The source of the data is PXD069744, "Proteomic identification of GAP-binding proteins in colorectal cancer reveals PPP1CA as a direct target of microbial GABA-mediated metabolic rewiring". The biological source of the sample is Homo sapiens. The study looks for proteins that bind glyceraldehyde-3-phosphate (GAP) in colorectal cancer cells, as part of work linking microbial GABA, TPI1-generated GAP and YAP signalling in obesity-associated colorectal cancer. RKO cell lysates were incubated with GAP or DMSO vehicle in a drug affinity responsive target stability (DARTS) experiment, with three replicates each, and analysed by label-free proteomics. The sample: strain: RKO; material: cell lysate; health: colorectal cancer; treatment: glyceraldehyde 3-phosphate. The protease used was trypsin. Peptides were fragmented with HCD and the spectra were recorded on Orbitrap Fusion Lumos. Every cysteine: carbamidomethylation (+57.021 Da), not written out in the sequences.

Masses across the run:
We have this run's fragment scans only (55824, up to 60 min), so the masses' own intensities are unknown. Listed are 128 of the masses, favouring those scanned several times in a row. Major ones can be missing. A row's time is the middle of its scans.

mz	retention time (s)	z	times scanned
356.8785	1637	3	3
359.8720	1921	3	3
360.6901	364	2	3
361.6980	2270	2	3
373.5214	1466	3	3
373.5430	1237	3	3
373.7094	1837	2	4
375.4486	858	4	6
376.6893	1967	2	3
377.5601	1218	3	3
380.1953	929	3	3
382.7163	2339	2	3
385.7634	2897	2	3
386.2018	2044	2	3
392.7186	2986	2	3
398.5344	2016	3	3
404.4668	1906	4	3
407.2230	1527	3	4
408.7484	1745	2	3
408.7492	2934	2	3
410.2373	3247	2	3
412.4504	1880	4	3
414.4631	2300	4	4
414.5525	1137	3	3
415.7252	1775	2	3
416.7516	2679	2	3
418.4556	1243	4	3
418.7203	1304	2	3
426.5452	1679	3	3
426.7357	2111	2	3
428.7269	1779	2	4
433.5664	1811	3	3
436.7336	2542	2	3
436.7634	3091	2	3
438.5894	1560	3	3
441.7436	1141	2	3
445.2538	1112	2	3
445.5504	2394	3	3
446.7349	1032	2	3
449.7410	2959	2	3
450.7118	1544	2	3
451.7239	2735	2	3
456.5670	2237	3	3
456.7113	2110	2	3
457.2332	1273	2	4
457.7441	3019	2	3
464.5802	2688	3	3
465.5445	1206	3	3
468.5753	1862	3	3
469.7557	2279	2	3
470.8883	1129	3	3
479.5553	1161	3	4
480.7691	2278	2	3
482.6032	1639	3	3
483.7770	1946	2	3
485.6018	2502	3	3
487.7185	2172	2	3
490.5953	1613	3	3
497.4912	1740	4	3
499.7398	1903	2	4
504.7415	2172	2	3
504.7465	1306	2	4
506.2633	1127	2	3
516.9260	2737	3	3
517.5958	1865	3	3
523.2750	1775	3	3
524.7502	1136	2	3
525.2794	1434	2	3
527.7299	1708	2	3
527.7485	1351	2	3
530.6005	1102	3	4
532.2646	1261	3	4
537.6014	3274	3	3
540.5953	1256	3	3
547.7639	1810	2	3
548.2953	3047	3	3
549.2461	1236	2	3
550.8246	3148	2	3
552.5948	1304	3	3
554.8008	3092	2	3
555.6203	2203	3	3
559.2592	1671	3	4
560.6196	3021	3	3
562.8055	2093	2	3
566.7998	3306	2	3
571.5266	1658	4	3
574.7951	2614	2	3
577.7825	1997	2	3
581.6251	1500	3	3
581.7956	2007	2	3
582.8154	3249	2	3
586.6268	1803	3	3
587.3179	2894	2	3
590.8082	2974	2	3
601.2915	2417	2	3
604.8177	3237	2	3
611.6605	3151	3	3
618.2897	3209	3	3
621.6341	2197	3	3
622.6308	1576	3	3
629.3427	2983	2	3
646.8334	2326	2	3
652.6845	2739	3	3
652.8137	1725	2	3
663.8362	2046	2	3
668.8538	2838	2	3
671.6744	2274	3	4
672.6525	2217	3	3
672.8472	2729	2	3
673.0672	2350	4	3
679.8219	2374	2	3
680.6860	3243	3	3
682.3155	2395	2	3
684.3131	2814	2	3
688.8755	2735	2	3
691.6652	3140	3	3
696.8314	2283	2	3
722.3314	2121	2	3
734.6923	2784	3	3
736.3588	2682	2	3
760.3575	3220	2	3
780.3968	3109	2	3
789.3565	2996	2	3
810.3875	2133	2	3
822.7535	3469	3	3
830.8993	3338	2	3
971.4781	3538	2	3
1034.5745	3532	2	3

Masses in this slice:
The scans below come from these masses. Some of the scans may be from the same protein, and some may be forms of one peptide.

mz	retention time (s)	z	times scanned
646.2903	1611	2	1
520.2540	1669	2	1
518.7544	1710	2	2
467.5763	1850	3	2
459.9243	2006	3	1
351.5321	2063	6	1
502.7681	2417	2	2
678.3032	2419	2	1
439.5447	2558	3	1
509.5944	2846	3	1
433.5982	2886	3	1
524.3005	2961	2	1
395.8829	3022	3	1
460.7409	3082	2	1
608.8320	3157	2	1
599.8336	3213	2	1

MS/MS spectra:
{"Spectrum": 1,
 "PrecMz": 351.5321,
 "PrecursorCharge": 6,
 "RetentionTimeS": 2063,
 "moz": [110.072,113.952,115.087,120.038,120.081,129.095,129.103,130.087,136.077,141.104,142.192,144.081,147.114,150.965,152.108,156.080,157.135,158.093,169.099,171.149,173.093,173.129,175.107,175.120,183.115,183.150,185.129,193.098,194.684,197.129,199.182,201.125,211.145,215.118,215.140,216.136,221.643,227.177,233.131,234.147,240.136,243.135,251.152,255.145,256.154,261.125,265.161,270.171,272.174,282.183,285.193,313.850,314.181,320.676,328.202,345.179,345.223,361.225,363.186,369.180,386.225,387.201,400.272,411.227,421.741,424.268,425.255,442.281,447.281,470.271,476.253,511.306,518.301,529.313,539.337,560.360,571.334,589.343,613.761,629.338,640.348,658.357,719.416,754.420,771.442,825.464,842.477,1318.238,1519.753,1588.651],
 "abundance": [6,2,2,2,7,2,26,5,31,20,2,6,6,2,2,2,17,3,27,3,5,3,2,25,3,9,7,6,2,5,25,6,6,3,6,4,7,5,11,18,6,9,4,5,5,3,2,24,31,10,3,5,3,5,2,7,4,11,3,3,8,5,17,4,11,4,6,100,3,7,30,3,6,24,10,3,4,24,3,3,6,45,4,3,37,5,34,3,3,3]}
Matched peaks: y(1) (175.120), y(2) (272.174), y(3) (400.272), y(4) (529.313), y(4)(2+) (265.161), y(5) (658.357), y(6) (771.442), y(6)(2+) (386.225), y(7) (842.477), y(7)(2+) (421.741), y(8)(2+) (470.271), y(8)(3+) (313.850), b(2) (185.129), b(5) (518.301), y(1)-NH3 (158.093), y(2)-NH3 (255.145), y(4)-H2O (511.306), y(4)-H2O(2+) (256.154), y(5)-H2O (640.348), y(5)-H2O(2+) (320.676), y(6)-NH3 (754.420), a(2) (157.135), int. LPA (282.183), int. PALE (411.227), Y immonium (136.077)
Candidate: LAYGIYKQDLPALEEKPR
How sure: almost certain
Alternative assignments: -

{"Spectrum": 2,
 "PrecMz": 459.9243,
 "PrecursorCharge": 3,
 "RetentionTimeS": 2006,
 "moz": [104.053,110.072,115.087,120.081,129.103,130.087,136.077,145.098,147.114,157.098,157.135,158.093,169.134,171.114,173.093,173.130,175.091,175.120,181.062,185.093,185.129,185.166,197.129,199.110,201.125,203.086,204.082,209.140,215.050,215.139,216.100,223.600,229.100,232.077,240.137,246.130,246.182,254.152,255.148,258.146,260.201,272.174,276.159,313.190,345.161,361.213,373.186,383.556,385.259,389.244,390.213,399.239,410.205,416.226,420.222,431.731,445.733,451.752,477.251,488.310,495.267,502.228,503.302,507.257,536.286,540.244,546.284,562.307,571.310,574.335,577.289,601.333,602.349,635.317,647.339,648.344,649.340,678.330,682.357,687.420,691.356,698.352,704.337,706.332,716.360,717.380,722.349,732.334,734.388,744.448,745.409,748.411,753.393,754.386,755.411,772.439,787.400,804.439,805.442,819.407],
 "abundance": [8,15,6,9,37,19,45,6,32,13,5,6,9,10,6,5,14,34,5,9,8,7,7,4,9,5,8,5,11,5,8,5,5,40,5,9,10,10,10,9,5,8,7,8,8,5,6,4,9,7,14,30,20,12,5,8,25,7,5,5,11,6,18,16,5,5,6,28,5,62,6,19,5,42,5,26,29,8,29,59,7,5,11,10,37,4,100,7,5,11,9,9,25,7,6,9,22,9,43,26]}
Matched peaks: y(1) (147.114), y(2) (276.159), y(3) (389.244), y(4) (488.310), y(5)(2+) (313.190), b(3) (399.239), b(6) (682.357), b(7) (753.393), b(8)(2+) (445.733), b(9)(2+) (495.267), y(1)-H2O (129.103), y(1)-NH3 (130.087), y(2)-H2O (258.146), b(4)-NH3(2+) (240.137), H immonium (110.072)
Candidate: RIEPADAHVLQ(+0.98)K
How sure: almost certain
Alternative assignments: -

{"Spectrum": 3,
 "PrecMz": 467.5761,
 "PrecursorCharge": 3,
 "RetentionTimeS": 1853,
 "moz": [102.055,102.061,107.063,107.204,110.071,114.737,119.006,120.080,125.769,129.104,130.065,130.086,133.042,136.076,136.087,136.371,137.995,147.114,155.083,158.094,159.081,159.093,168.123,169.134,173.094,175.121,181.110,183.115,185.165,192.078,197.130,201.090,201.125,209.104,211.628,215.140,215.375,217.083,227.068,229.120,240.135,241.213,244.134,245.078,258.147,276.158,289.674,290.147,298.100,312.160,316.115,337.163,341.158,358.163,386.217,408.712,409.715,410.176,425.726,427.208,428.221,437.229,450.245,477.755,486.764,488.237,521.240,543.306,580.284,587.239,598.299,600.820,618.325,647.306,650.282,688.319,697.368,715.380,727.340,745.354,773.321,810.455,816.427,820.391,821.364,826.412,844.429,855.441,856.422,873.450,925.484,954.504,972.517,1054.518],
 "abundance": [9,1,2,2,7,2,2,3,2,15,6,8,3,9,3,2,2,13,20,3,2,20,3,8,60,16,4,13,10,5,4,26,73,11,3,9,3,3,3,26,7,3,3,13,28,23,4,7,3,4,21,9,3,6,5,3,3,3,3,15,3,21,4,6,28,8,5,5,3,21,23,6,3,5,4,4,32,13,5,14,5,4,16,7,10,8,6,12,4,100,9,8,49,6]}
Matched peaks: y(1) (147.114), y(2) (276.158), y(4) (488.237), y(6) (715.380), y(7) (816.427), y(8) (873.450), y(8)(2+) (437.229), y(9) (972.517), y(9)(2+) (486.764), y(10)(2+) (543.306), y(11)(2+) (600.820), b(2) (201.090), b(3) (316.115), y(1)-H2O (129.104), y(1)-NH3 (130.086), y(2)-H2O (258.147), y(6)-H2O (697.368), y(8)-H2O (855.441), y(8)-NH3 (856.422), y(8)-H2O(2+) (428.221), y(9)-H2O (954.504), y(9)-H2O(2+) (477.755), a(2) (173.094), int. DI-CO (201.125), int. ED-CO (217.083), int. ED-H2O (227.068), int. DI (229.120), int. ED (245.078), int. EDI (358.163), int. GTAR (386.217), E immonium (102.055)
Candidate: AEDIVGTARPDEK
How sure: almost certain
Alternative assignments: -

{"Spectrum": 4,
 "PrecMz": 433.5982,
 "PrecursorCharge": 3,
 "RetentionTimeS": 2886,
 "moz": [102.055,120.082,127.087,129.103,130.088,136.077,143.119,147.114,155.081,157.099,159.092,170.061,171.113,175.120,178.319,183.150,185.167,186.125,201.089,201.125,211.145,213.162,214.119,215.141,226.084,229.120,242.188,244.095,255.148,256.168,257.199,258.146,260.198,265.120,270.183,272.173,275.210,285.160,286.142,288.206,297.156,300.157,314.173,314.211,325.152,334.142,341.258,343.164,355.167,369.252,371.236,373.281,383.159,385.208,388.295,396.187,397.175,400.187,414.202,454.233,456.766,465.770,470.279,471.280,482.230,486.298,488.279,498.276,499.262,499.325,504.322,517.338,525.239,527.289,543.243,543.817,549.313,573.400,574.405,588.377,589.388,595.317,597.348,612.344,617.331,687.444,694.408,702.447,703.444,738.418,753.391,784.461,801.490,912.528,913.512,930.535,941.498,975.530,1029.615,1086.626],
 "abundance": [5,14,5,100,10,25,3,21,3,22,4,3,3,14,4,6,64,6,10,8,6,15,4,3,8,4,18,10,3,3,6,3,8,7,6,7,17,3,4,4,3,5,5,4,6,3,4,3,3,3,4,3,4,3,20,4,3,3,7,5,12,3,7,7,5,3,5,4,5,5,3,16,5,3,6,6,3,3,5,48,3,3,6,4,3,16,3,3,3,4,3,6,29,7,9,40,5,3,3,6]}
Matched peaks: y(1) (147.114), y(2) (275.210), y(3) (388.295), y(4) (517.338), y(5) (588.377), y(6) (687.444), y(7) (801.490), y(8) (930.535), y(8)(2+) (465.770), y(10) (1086.626), y(10)(2+) (543.817), b(2) (213.162), b(3) (270.183), b(4) (369.252), b(6) (612.344), y(1)-H2O (129.103), y(1)-NH3 (130.088), y(2)-H2O (257.199), y(4)-H2O (499.325), y(7)-NH3 (784.461), y(8)-H2O (912.528), y(8)-NH3 (913.512), y(8)-H2O(2+) (456.766), b(6)-NH3 (595.317), a(2) (185.167), a(3) (242.188), a(4) (341.258), int. VA-CO (143.119), int. VG (157.099), int. VA (171.113), int. NV-CO (186.125), int. AE (201.089), int. VE-CO (201.125), int. NV (214.119), int. EN-H2O (226.084), int. VE (229.120), int. EN (244.095), int. VGV (256.168), int. NVA (285.160), int. GVE (286.142), int. VAE (300.157), int. AEL (314.173), int. VEN-H2O (325.152), int. VEN (343.164), int. VGVE (385.208), int. GVEN (400.187), int. ENVA (414.202), E immonium (102.055)
Candidate: IVGVENVAELKK
How sure: almost certain
Alternative assignments: -

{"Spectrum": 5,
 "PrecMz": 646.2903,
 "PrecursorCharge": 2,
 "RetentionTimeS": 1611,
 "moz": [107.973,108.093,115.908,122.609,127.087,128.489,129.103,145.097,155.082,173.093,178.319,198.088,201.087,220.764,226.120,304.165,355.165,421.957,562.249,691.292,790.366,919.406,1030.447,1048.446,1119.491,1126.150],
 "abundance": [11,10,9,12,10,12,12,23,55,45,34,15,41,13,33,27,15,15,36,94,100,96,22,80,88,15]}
Matched peaks: y(2) (304.165), y(4) (562.249), y(5) (691.292), y(6) (790.366), y(7) (919.406), y(8) (1048.446), y(9) (1119.491), b(2) (173.093), y(8)-H2O (1030.447), b(2)-H2O (155.082), b(3)-H2O (226.120), b(4)-H2O (355.165), a(2) (145.097), int. AE (201.087)
Candidate: ATAEEVEEEER
How sure: almost certain
Alternative assignments: -

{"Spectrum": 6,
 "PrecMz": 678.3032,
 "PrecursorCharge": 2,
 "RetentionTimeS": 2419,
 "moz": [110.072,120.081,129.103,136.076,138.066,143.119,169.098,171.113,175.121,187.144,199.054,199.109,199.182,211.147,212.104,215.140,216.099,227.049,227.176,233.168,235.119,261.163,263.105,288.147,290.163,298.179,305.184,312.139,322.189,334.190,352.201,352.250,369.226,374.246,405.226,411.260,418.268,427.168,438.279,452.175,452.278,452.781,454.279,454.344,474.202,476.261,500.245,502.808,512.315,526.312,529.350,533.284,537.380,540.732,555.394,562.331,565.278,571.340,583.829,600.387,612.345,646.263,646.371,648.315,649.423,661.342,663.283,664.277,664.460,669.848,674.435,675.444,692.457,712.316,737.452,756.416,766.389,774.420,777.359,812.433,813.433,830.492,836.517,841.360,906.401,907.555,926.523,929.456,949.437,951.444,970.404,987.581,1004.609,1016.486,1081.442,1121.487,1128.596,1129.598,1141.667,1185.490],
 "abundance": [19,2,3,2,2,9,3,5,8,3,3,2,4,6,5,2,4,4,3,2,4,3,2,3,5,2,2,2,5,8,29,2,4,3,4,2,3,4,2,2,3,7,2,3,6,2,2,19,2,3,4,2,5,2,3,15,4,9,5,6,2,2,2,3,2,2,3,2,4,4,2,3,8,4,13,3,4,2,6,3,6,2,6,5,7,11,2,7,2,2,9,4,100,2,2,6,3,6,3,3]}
Matched peaks: y(1) (175.121), y(2) (322.189), y(4) (565.278), y(5) (712.316), y(6) (841.360), y(7) (970.404), y(9) (1185.490), b(2) (171.113), y(5)-CH4SO (648.315), y(6)-CH4SO (777.359), y(7)-CH4SO (906.401), y(8)-NH3 (1081.442), y(8)-H2O(2+) (540.732), a(2) (143.119), F immonium (120.081)
Candidate: GISQEQ(+0.98)M(+15.99)NEFR
How sure: highly likely
Alternative assignments: -

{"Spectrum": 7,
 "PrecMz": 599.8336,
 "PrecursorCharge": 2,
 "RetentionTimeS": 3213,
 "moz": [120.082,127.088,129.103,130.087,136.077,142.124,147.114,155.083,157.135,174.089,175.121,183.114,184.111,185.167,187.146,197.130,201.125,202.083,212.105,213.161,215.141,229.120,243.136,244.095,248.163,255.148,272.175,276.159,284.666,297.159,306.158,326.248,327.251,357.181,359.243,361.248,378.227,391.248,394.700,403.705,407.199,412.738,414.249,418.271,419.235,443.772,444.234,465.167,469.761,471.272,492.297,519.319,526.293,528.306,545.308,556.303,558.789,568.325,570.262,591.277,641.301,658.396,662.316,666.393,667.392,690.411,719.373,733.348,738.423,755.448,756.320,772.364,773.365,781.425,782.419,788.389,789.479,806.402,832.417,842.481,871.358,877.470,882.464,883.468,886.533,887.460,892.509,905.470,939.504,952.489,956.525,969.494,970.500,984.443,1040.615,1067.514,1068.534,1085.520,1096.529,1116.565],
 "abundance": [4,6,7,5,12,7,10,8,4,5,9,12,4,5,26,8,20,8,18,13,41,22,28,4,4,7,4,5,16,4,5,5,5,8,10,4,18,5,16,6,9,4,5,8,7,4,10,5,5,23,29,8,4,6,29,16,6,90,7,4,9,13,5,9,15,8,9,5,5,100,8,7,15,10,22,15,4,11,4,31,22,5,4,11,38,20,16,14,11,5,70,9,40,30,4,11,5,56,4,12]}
Matched peaks: y(1) (175.121), y(3) (359.243), y(5) (545.308), y(6) (658.396), y(7) (755.448), y(7)(2+) (378.227), y(8) (842.481), y(9) (956.525), b(2) (243.136), b(3) (357.181), y(7)-NH3 (738.423), y(8)-H2O(2+) (412.738), y(9)-NH3 (939.504), y(9)-H2O(2+) (469.761), y(10)-NH3 (1068.534), a(2) (215.141)
Candidate: LENSPLGEALR
How sure: highly likely
Alternative assignments: -

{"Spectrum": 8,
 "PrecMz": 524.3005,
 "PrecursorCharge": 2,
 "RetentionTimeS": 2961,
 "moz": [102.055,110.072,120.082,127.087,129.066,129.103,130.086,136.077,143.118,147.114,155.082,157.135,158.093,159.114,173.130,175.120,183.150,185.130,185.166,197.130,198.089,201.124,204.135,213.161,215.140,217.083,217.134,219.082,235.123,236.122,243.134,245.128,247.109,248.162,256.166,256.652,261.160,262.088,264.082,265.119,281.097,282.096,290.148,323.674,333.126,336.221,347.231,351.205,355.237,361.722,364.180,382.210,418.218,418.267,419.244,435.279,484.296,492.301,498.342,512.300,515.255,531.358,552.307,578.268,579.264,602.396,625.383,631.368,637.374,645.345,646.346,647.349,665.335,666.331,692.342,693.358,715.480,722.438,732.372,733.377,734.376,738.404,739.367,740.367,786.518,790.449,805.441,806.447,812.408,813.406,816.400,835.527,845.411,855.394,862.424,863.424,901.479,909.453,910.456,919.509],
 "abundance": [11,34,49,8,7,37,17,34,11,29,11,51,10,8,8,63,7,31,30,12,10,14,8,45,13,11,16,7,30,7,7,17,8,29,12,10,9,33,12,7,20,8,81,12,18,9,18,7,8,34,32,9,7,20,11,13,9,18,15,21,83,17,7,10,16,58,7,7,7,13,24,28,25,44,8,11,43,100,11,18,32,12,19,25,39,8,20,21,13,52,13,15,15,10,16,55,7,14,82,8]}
Matched peaks: y(1) (147.114), y(2) (248.162), y(3) (347.231), y(4) (418.267), y(5) (531.358), y(6) (602.396), y(7) (715.480), y(8) (786.518), b(3) (262.088), b(4) (333.126), b(10) (901.479), y(1)-H2O (129.103), y(1)-NH3 (130.086), b(3)-CH4SO (198.089), b(5)-CH4SO (382.210), b(8)-CH4SO (637.374), p-CH4SO(2+) (492.301)
Candidate: GGM(+15.99)ALALAVTK
How sure: almost certain
Alternative assignments: -

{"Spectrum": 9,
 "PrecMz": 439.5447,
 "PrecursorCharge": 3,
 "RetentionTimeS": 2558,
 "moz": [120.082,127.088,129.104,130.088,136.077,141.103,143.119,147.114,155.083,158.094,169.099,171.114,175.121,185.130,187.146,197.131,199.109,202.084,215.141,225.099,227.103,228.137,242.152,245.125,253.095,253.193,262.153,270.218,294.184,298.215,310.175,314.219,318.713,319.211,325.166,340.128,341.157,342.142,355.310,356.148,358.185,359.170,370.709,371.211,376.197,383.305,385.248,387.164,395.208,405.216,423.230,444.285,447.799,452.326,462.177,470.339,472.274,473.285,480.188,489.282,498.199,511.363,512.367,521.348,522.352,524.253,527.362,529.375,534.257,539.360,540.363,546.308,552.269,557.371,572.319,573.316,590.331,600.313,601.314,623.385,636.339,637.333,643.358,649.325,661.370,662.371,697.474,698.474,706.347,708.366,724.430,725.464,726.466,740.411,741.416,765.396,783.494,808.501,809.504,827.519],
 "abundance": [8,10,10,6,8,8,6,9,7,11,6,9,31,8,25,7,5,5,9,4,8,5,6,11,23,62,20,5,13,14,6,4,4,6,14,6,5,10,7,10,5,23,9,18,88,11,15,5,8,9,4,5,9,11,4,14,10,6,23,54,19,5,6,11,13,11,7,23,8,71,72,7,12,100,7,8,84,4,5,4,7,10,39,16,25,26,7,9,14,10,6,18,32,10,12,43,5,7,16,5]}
Matched peaks: y(1) (147.114), y(2) (294.184), y(3) (423.230), y(4) (552.269), y(5) (649.325), y(5)(2+) (325.166), y(6) (706.347), b(2) (253.095), b(3) (340.128), b(5) (498.199), y(1)-H2O (129.104), y(1)-NH3 (130.088), y(3)-H2O (405.216), y(4)-H2O (534.257), y(10)-NH3(2+) (524.253), b(5)-H2O (480.188), a(2) (225.099), F immonium (120.082)
Candidate: DHSGTLGPEEFK
How sure: highly likely
Alternative assignments: -
Looks chimeric with: IGALEGYR/2 at m/z 439.74, with b(2) (171.114), y(1) (175.121), b(3) (242.152), y(3) (395.208), y(5) (637.333), y(7) (765.396)

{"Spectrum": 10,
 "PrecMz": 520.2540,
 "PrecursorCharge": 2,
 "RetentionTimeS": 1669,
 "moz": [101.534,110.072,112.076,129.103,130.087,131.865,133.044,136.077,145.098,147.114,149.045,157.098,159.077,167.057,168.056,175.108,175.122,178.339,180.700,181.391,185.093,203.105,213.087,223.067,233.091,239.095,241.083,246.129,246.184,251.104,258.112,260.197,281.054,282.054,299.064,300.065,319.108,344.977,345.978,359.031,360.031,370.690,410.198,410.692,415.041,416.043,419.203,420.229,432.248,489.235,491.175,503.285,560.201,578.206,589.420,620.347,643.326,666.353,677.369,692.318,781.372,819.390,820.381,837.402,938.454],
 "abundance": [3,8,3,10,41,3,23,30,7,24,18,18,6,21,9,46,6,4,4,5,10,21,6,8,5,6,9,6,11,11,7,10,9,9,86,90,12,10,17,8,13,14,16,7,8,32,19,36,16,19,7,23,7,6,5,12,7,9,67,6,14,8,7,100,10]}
Matched peaks: y(1) (147.114), y(2) (260.197), y(3) (420.229), y(5) (620.347), y(6) (677.369), y(7) (837.402), y(7)(2+) (419.203), y(8) (938.454), b(2) (203.105), y(1)-H2O (129.103), y(1)-NH3 (130.087), y(7)-H2O (819.390), y(7)-NH3 (820.381), y(7)-H2O(2+) (410.198), y(7)-NH3(2+) (410.692), b(2)-H2O (185.093), a(2) (175.108), int. TCG (319.108), C(cam) immonium (133.044)
Candidate: TTCGTVCLK
How sure: almost certain
Alternative assignments: -

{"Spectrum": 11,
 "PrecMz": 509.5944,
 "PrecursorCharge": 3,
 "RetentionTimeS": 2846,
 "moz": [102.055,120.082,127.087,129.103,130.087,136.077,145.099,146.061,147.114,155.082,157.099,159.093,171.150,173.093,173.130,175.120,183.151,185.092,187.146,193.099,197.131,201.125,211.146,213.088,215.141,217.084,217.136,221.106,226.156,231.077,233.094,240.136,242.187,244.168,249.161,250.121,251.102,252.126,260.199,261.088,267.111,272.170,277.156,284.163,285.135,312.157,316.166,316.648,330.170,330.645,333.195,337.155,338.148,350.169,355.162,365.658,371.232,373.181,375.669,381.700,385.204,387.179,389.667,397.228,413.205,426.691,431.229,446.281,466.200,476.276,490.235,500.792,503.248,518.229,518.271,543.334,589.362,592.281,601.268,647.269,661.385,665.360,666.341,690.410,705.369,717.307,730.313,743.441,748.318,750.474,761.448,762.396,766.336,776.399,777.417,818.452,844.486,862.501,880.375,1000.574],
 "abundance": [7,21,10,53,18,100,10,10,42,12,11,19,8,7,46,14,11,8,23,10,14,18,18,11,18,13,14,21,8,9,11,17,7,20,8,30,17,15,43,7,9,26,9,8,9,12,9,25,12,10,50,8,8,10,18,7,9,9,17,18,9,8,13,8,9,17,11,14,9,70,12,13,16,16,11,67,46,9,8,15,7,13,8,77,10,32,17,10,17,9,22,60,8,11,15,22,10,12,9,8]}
Matched peaks: y(1) (147.114), y(2) (260.199), y(4) (476.276), y(5) (589.362), y(6) (690.410), y(7) (761.448), y(8) (862.501), b(6) (766.336), y(1)-H2O (129.103), y(1)-NH3 (130.087), y(2)-H2O (242.187), y(3)-H2O (371.232), y(7)-H2O (743.441), y(8)-H2O (844.486), b(2)-H2O (240.136), b(3)-H2O (355.162), b(4)-H2O (518.229), b(5)-H2O (647.269), b(6)-H2O (748.318), a(1) (102.055), int. LSE-H2O (312.157), int. LSE (330.170), Y immonium (136.077)
Candidate: Q(+0.98)KDYETATLSEIK
How sure: almost certain
Alternative assignments: -

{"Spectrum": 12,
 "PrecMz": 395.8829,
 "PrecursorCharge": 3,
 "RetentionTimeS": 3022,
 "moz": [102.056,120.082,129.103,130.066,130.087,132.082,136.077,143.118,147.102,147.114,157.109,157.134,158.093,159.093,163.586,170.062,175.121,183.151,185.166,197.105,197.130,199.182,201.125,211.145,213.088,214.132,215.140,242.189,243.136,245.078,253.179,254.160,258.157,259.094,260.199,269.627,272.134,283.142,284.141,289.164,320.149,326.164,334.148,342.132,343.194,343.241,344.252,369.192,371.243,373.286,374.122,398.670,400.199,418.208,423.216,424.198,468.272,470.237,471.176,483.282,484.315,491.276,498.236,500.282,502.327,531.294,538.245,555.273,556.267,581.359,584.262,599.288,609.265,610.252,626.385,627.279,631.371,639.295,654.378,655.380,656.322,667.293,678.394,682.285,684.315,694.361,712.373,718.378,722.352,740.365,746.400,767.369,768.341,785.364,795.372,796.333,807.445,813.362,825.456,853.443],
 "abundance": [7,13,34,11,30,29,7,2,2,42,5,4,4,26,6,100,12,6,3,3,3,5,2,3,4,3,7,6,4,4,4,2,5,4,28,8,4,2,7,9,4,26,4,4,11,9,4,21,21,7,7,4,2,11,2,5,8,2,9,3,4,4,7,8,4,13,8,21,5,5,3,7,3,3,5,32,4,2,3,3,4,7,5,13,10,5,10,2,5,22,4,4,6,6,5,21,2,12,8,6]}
Matched peaks: y(1) (147.114), y(2) (260.199), y(3) (373.286), y(4) (502.327), y(5) (631.371), y(6) (746.400), y(8)(2+) (500.282), b(2) (343.194), b(4) (555.273), b(5) (684.315), b(6) (813.362), y(1)-H2O (129.103), y(1)-NH3 (130.087), y(2)-H2O (242.189), y(4)-H2O (484.315), y(8)-H2O(2+) (491.276), b(2)-NH3 (326.164), b(2)-NH3(2+) (163.586), b(3)-NH3 (423.216), b(4)-NH3 (538.245), b(4)-NH3(2+) (269.627), b(5)-NH3 (667.293), b(5)-NH3(2+) (334.148), b(6)-NH3 (796.333), b(6)-NH3(2+) (398.670), a(5) (656.322), a(6) (785.364), int. PDE (342.132), int. RPD (369.192), int. DEE (374.122), int. PDEE (471.176), int. RPDE (498.236), int. PDEEI (584.262), E immonium (102.056), W immonium (159.093)
Candidate: WRPDEEILK
How sure: almost certain
Alternative assignments: -

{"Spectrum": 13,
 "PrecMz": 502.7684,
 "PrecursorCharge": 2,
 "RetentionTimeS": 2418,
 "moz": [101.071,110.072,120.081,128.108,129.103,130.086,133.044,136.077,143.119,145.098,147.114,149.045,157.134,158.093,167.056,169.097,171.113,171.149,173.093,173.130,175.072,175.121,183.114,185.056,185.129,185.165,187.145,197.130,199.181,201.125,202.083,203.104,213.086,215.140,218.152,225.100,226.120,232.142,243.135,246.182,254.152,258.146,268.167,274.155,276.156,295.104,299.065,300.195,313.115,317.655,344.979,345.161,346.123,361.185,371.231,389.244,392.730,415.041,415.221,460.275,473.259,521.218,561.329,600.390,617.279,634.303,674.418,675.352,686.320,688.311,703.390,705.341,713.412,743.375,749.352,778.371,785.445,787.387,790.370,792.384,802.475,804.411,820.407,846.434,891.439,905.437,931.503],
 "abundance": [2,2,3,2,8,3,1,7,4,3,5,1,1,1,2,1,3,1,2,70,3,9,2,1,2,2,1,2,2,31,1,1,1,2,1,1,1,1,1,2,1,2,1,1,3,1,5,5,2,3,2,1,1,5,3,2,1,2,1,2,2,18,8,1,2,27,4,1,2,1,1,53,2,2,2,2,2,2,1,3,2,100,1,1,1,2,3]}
Matched peaks: y(1) (175.121), y(3) (361.185), y(4) (521.218), y(5) (634.303), y(5)(2+) (317.655), y(6) (705.341), y(7) (804.411), b(2) (201.125), b(3) (300.195), b(4) (371.231), y(1)-NH3 (158.093), y(5)-NH3 (617.279), y(6)-NH3 (688.311), y(7)-NH3 (787.387), b(2)-H2O (183.114), a(2) (173.130), int. VA-CO (143.119), int. AL-CO (157.134), int. VA (171.113), int. AL (185.129), int. ALC (345.161), C(cam) immonium (133.044)
Candidate: TVVALCGQ(+0.98)R
How sure: almost certain
Alternative assignments: -

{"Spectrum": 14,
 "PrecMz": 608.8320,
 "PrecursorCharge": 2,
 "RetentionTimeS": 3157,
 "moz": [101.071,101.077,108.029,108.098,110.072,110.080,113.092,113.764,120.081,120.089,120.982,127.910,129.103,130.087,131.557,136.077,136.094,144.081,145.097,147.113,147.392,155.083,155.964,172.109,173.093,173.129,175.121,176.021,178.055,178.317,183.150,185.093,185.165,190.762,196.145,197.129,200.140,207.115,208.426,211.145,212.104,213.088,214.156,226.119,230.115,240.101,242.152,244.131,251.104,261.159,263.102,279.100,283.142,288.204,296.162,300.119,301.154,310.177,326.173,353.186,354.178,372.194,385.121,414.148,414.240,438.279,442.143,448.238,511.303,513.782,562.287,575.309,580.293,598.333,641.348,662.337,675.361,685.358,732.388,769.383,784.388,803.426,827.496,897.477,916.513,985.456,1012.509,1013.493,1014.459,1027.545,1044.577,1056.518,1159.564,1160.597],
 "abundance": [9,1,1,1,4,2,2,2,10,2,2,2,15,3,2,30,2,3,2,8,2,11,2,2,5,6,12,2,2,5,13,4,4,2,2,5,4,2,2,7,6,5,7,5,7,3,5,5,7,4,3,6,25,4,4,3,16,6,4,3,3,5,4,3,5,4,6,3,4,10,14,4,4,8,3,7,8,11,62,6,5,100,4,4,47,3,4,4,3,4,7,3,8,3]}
Matched peaks: y(1) (175.121), y(2) (288.204), y(3) (448.238), y(4) (562.287), y(5) (675.361), y(6) (732.388), y(7) (803.426), y(8) (916.513), y(9) (1044.577), b(2) (173.093), b(3) (301.154), b(4) (414.240), y(9)-NH3 (1027.545), b(2)-H2O (155.083), b(3)-H2O (283.142), a(2) (145.097), int. TQ-H2O (212.104), int. QI-CO (214.156), int. TQ (230.115), int. QI (242.152), Q immonium (101.071)
Candidate: ATQIAGLNCLR
How sure: almost certain
Alternative assignments: -

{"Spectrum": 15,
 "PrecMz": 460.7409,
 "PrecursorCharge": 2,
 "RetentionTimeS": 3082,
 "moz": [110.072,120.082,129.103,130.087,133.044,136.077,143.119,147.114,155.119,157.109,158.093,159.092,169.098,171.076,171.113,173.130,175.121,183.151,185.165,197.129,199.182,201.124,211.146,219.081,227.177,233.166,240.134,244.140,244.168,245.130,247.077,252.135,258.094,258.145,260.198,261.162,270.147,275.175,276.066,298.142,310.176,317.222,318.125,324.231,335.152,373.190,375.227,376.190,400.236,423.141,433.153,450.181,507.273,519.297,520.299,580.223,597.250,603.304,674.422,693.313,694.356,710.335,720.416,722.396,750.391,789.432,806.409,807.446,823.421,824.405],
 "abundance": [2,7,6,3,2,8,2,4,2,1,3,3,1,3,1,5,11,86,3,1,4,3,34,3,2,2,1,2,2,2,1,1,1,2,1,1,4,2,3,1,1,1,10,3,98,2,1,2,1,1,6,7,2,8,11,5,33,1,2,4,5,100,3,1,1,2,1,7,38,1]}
Matched peaks: y(1) (175.121), y(2) (335.152), y(3) (450.181), y(4) (597.250), y(5) (710.335), y(6) (823.421), b(2) (211.146), b(3) (324.231), y(1)-H2O (157.109), y(1)-NH3 (158.093), y(2)-NH3 (318.125), y(3)-NH3 (433.153), y(4)-NH3 (580.223), y(5)-NH3 (693.313), a(2) (183.151), int. II-CO (199.182), int. II (227.177), int. IF-CO (233.166), int. IF (261.162), int. DC (276.066), int. IFD (376.190), F immonium (120.082), C(cam) immonium (133.044)
Candidate: PIIFDCR
How sure: highly likely
Alternative assignments: -

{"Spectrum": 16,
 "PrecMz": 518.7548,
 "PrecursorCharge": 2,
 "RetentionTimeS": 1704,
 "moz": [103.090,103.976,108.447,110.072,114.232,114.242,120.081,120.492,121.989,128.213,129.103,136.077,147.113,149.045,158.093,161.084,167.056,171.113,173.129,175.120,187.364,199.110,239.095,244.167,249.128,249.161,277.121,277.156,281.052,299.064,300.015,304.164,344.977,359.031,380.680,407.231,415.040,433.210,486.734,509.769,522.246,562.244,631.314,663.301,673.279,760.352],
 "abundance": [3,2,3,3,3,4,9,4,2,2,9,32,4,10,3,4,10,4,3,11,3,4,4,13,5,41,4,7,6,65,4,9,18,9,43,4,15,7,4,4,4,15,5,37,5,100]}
Matched peaks: y(1) (175.120), y(2) (304.164), y(3) (433.210), y(4) (562.244), y(5) (663.301), y(6) (760.352), y(6)(2+) (380.680), b(2) (277.156), y(1)-NH3 (158.093), a(2) (249.161), int. PT-CO (171.113), int. PT (199.110), Y immonium (136.077)
Candidate: YIPTEEER
How sure: almost certain
Alternative assignments: -

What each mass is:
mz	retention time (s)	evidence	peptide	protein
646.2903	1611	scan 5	ATAEEVEEEER	BRIX1
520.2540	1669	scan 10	TTCGTVCLK	CD151
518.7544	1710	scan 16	YIPTEEER	OCIAD1
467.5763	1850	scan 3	AEDIVGTARPDEK	ACTN1
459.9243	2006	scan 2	RIEPADAHVLQ(+0.98)K	NAA50
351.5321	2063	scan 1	LAYGIYKQDLPALEEKPR	HSPA4
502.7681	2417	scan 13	TVVALCGQ(+0.98)R	CD151
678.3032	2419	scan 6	GISQEQ(+0.98)M(+15.99)NEFR	ACTN1
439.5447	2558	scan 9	DHSGTLGPEEFK	ACTN1
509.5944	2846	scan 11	Q(+0.98)KDYETATLSEIK	ACTN1
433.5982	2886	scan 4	IVGVENVAELKK	PYGL
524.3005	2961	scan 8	GGM(+15.99)ALALAVTK	RO60
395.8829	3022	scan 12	WRPDEEILK	RO60
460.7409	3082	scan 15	PIIFDCR	-
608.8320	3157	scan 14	ATQIAGLNCLR	HSPA4
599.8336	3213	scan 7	LENSPLGEALR	OCIAD1

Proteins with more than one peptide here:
- Scans 1 and 14: 2 peptides of Heat shock 70 kDa protein 4 (HSPA4, P34932). These scans cover residues 159-169 and 179-196 of its 840 residues.
- Scans 3, 6, 9 and 11: 4 peptides of Alpha-actinin-1 (ACTN1, P12814). These scans cover residues 224-236, 419-431, 742-752 and 761-772 of its 892 residues.
- Scans 7 and 16: 2 peptides of OCIA domain-containing protein 1 (OCIAD1, Q9NX40). These scans cover residues 25-32 and 105-115 of its 245 residues.
- Scans 8 and 12: 2 peptides of RNA-binding protein RO60 (RO60, P10155). These scans cover residues 160-170 and 343-351 of its 538 residues.
- Scans 10 and 13: 2 peptides of CD151 antigen (CD151, P48509). These scans cover residues 9-17 and 187-195 of its 253 residues.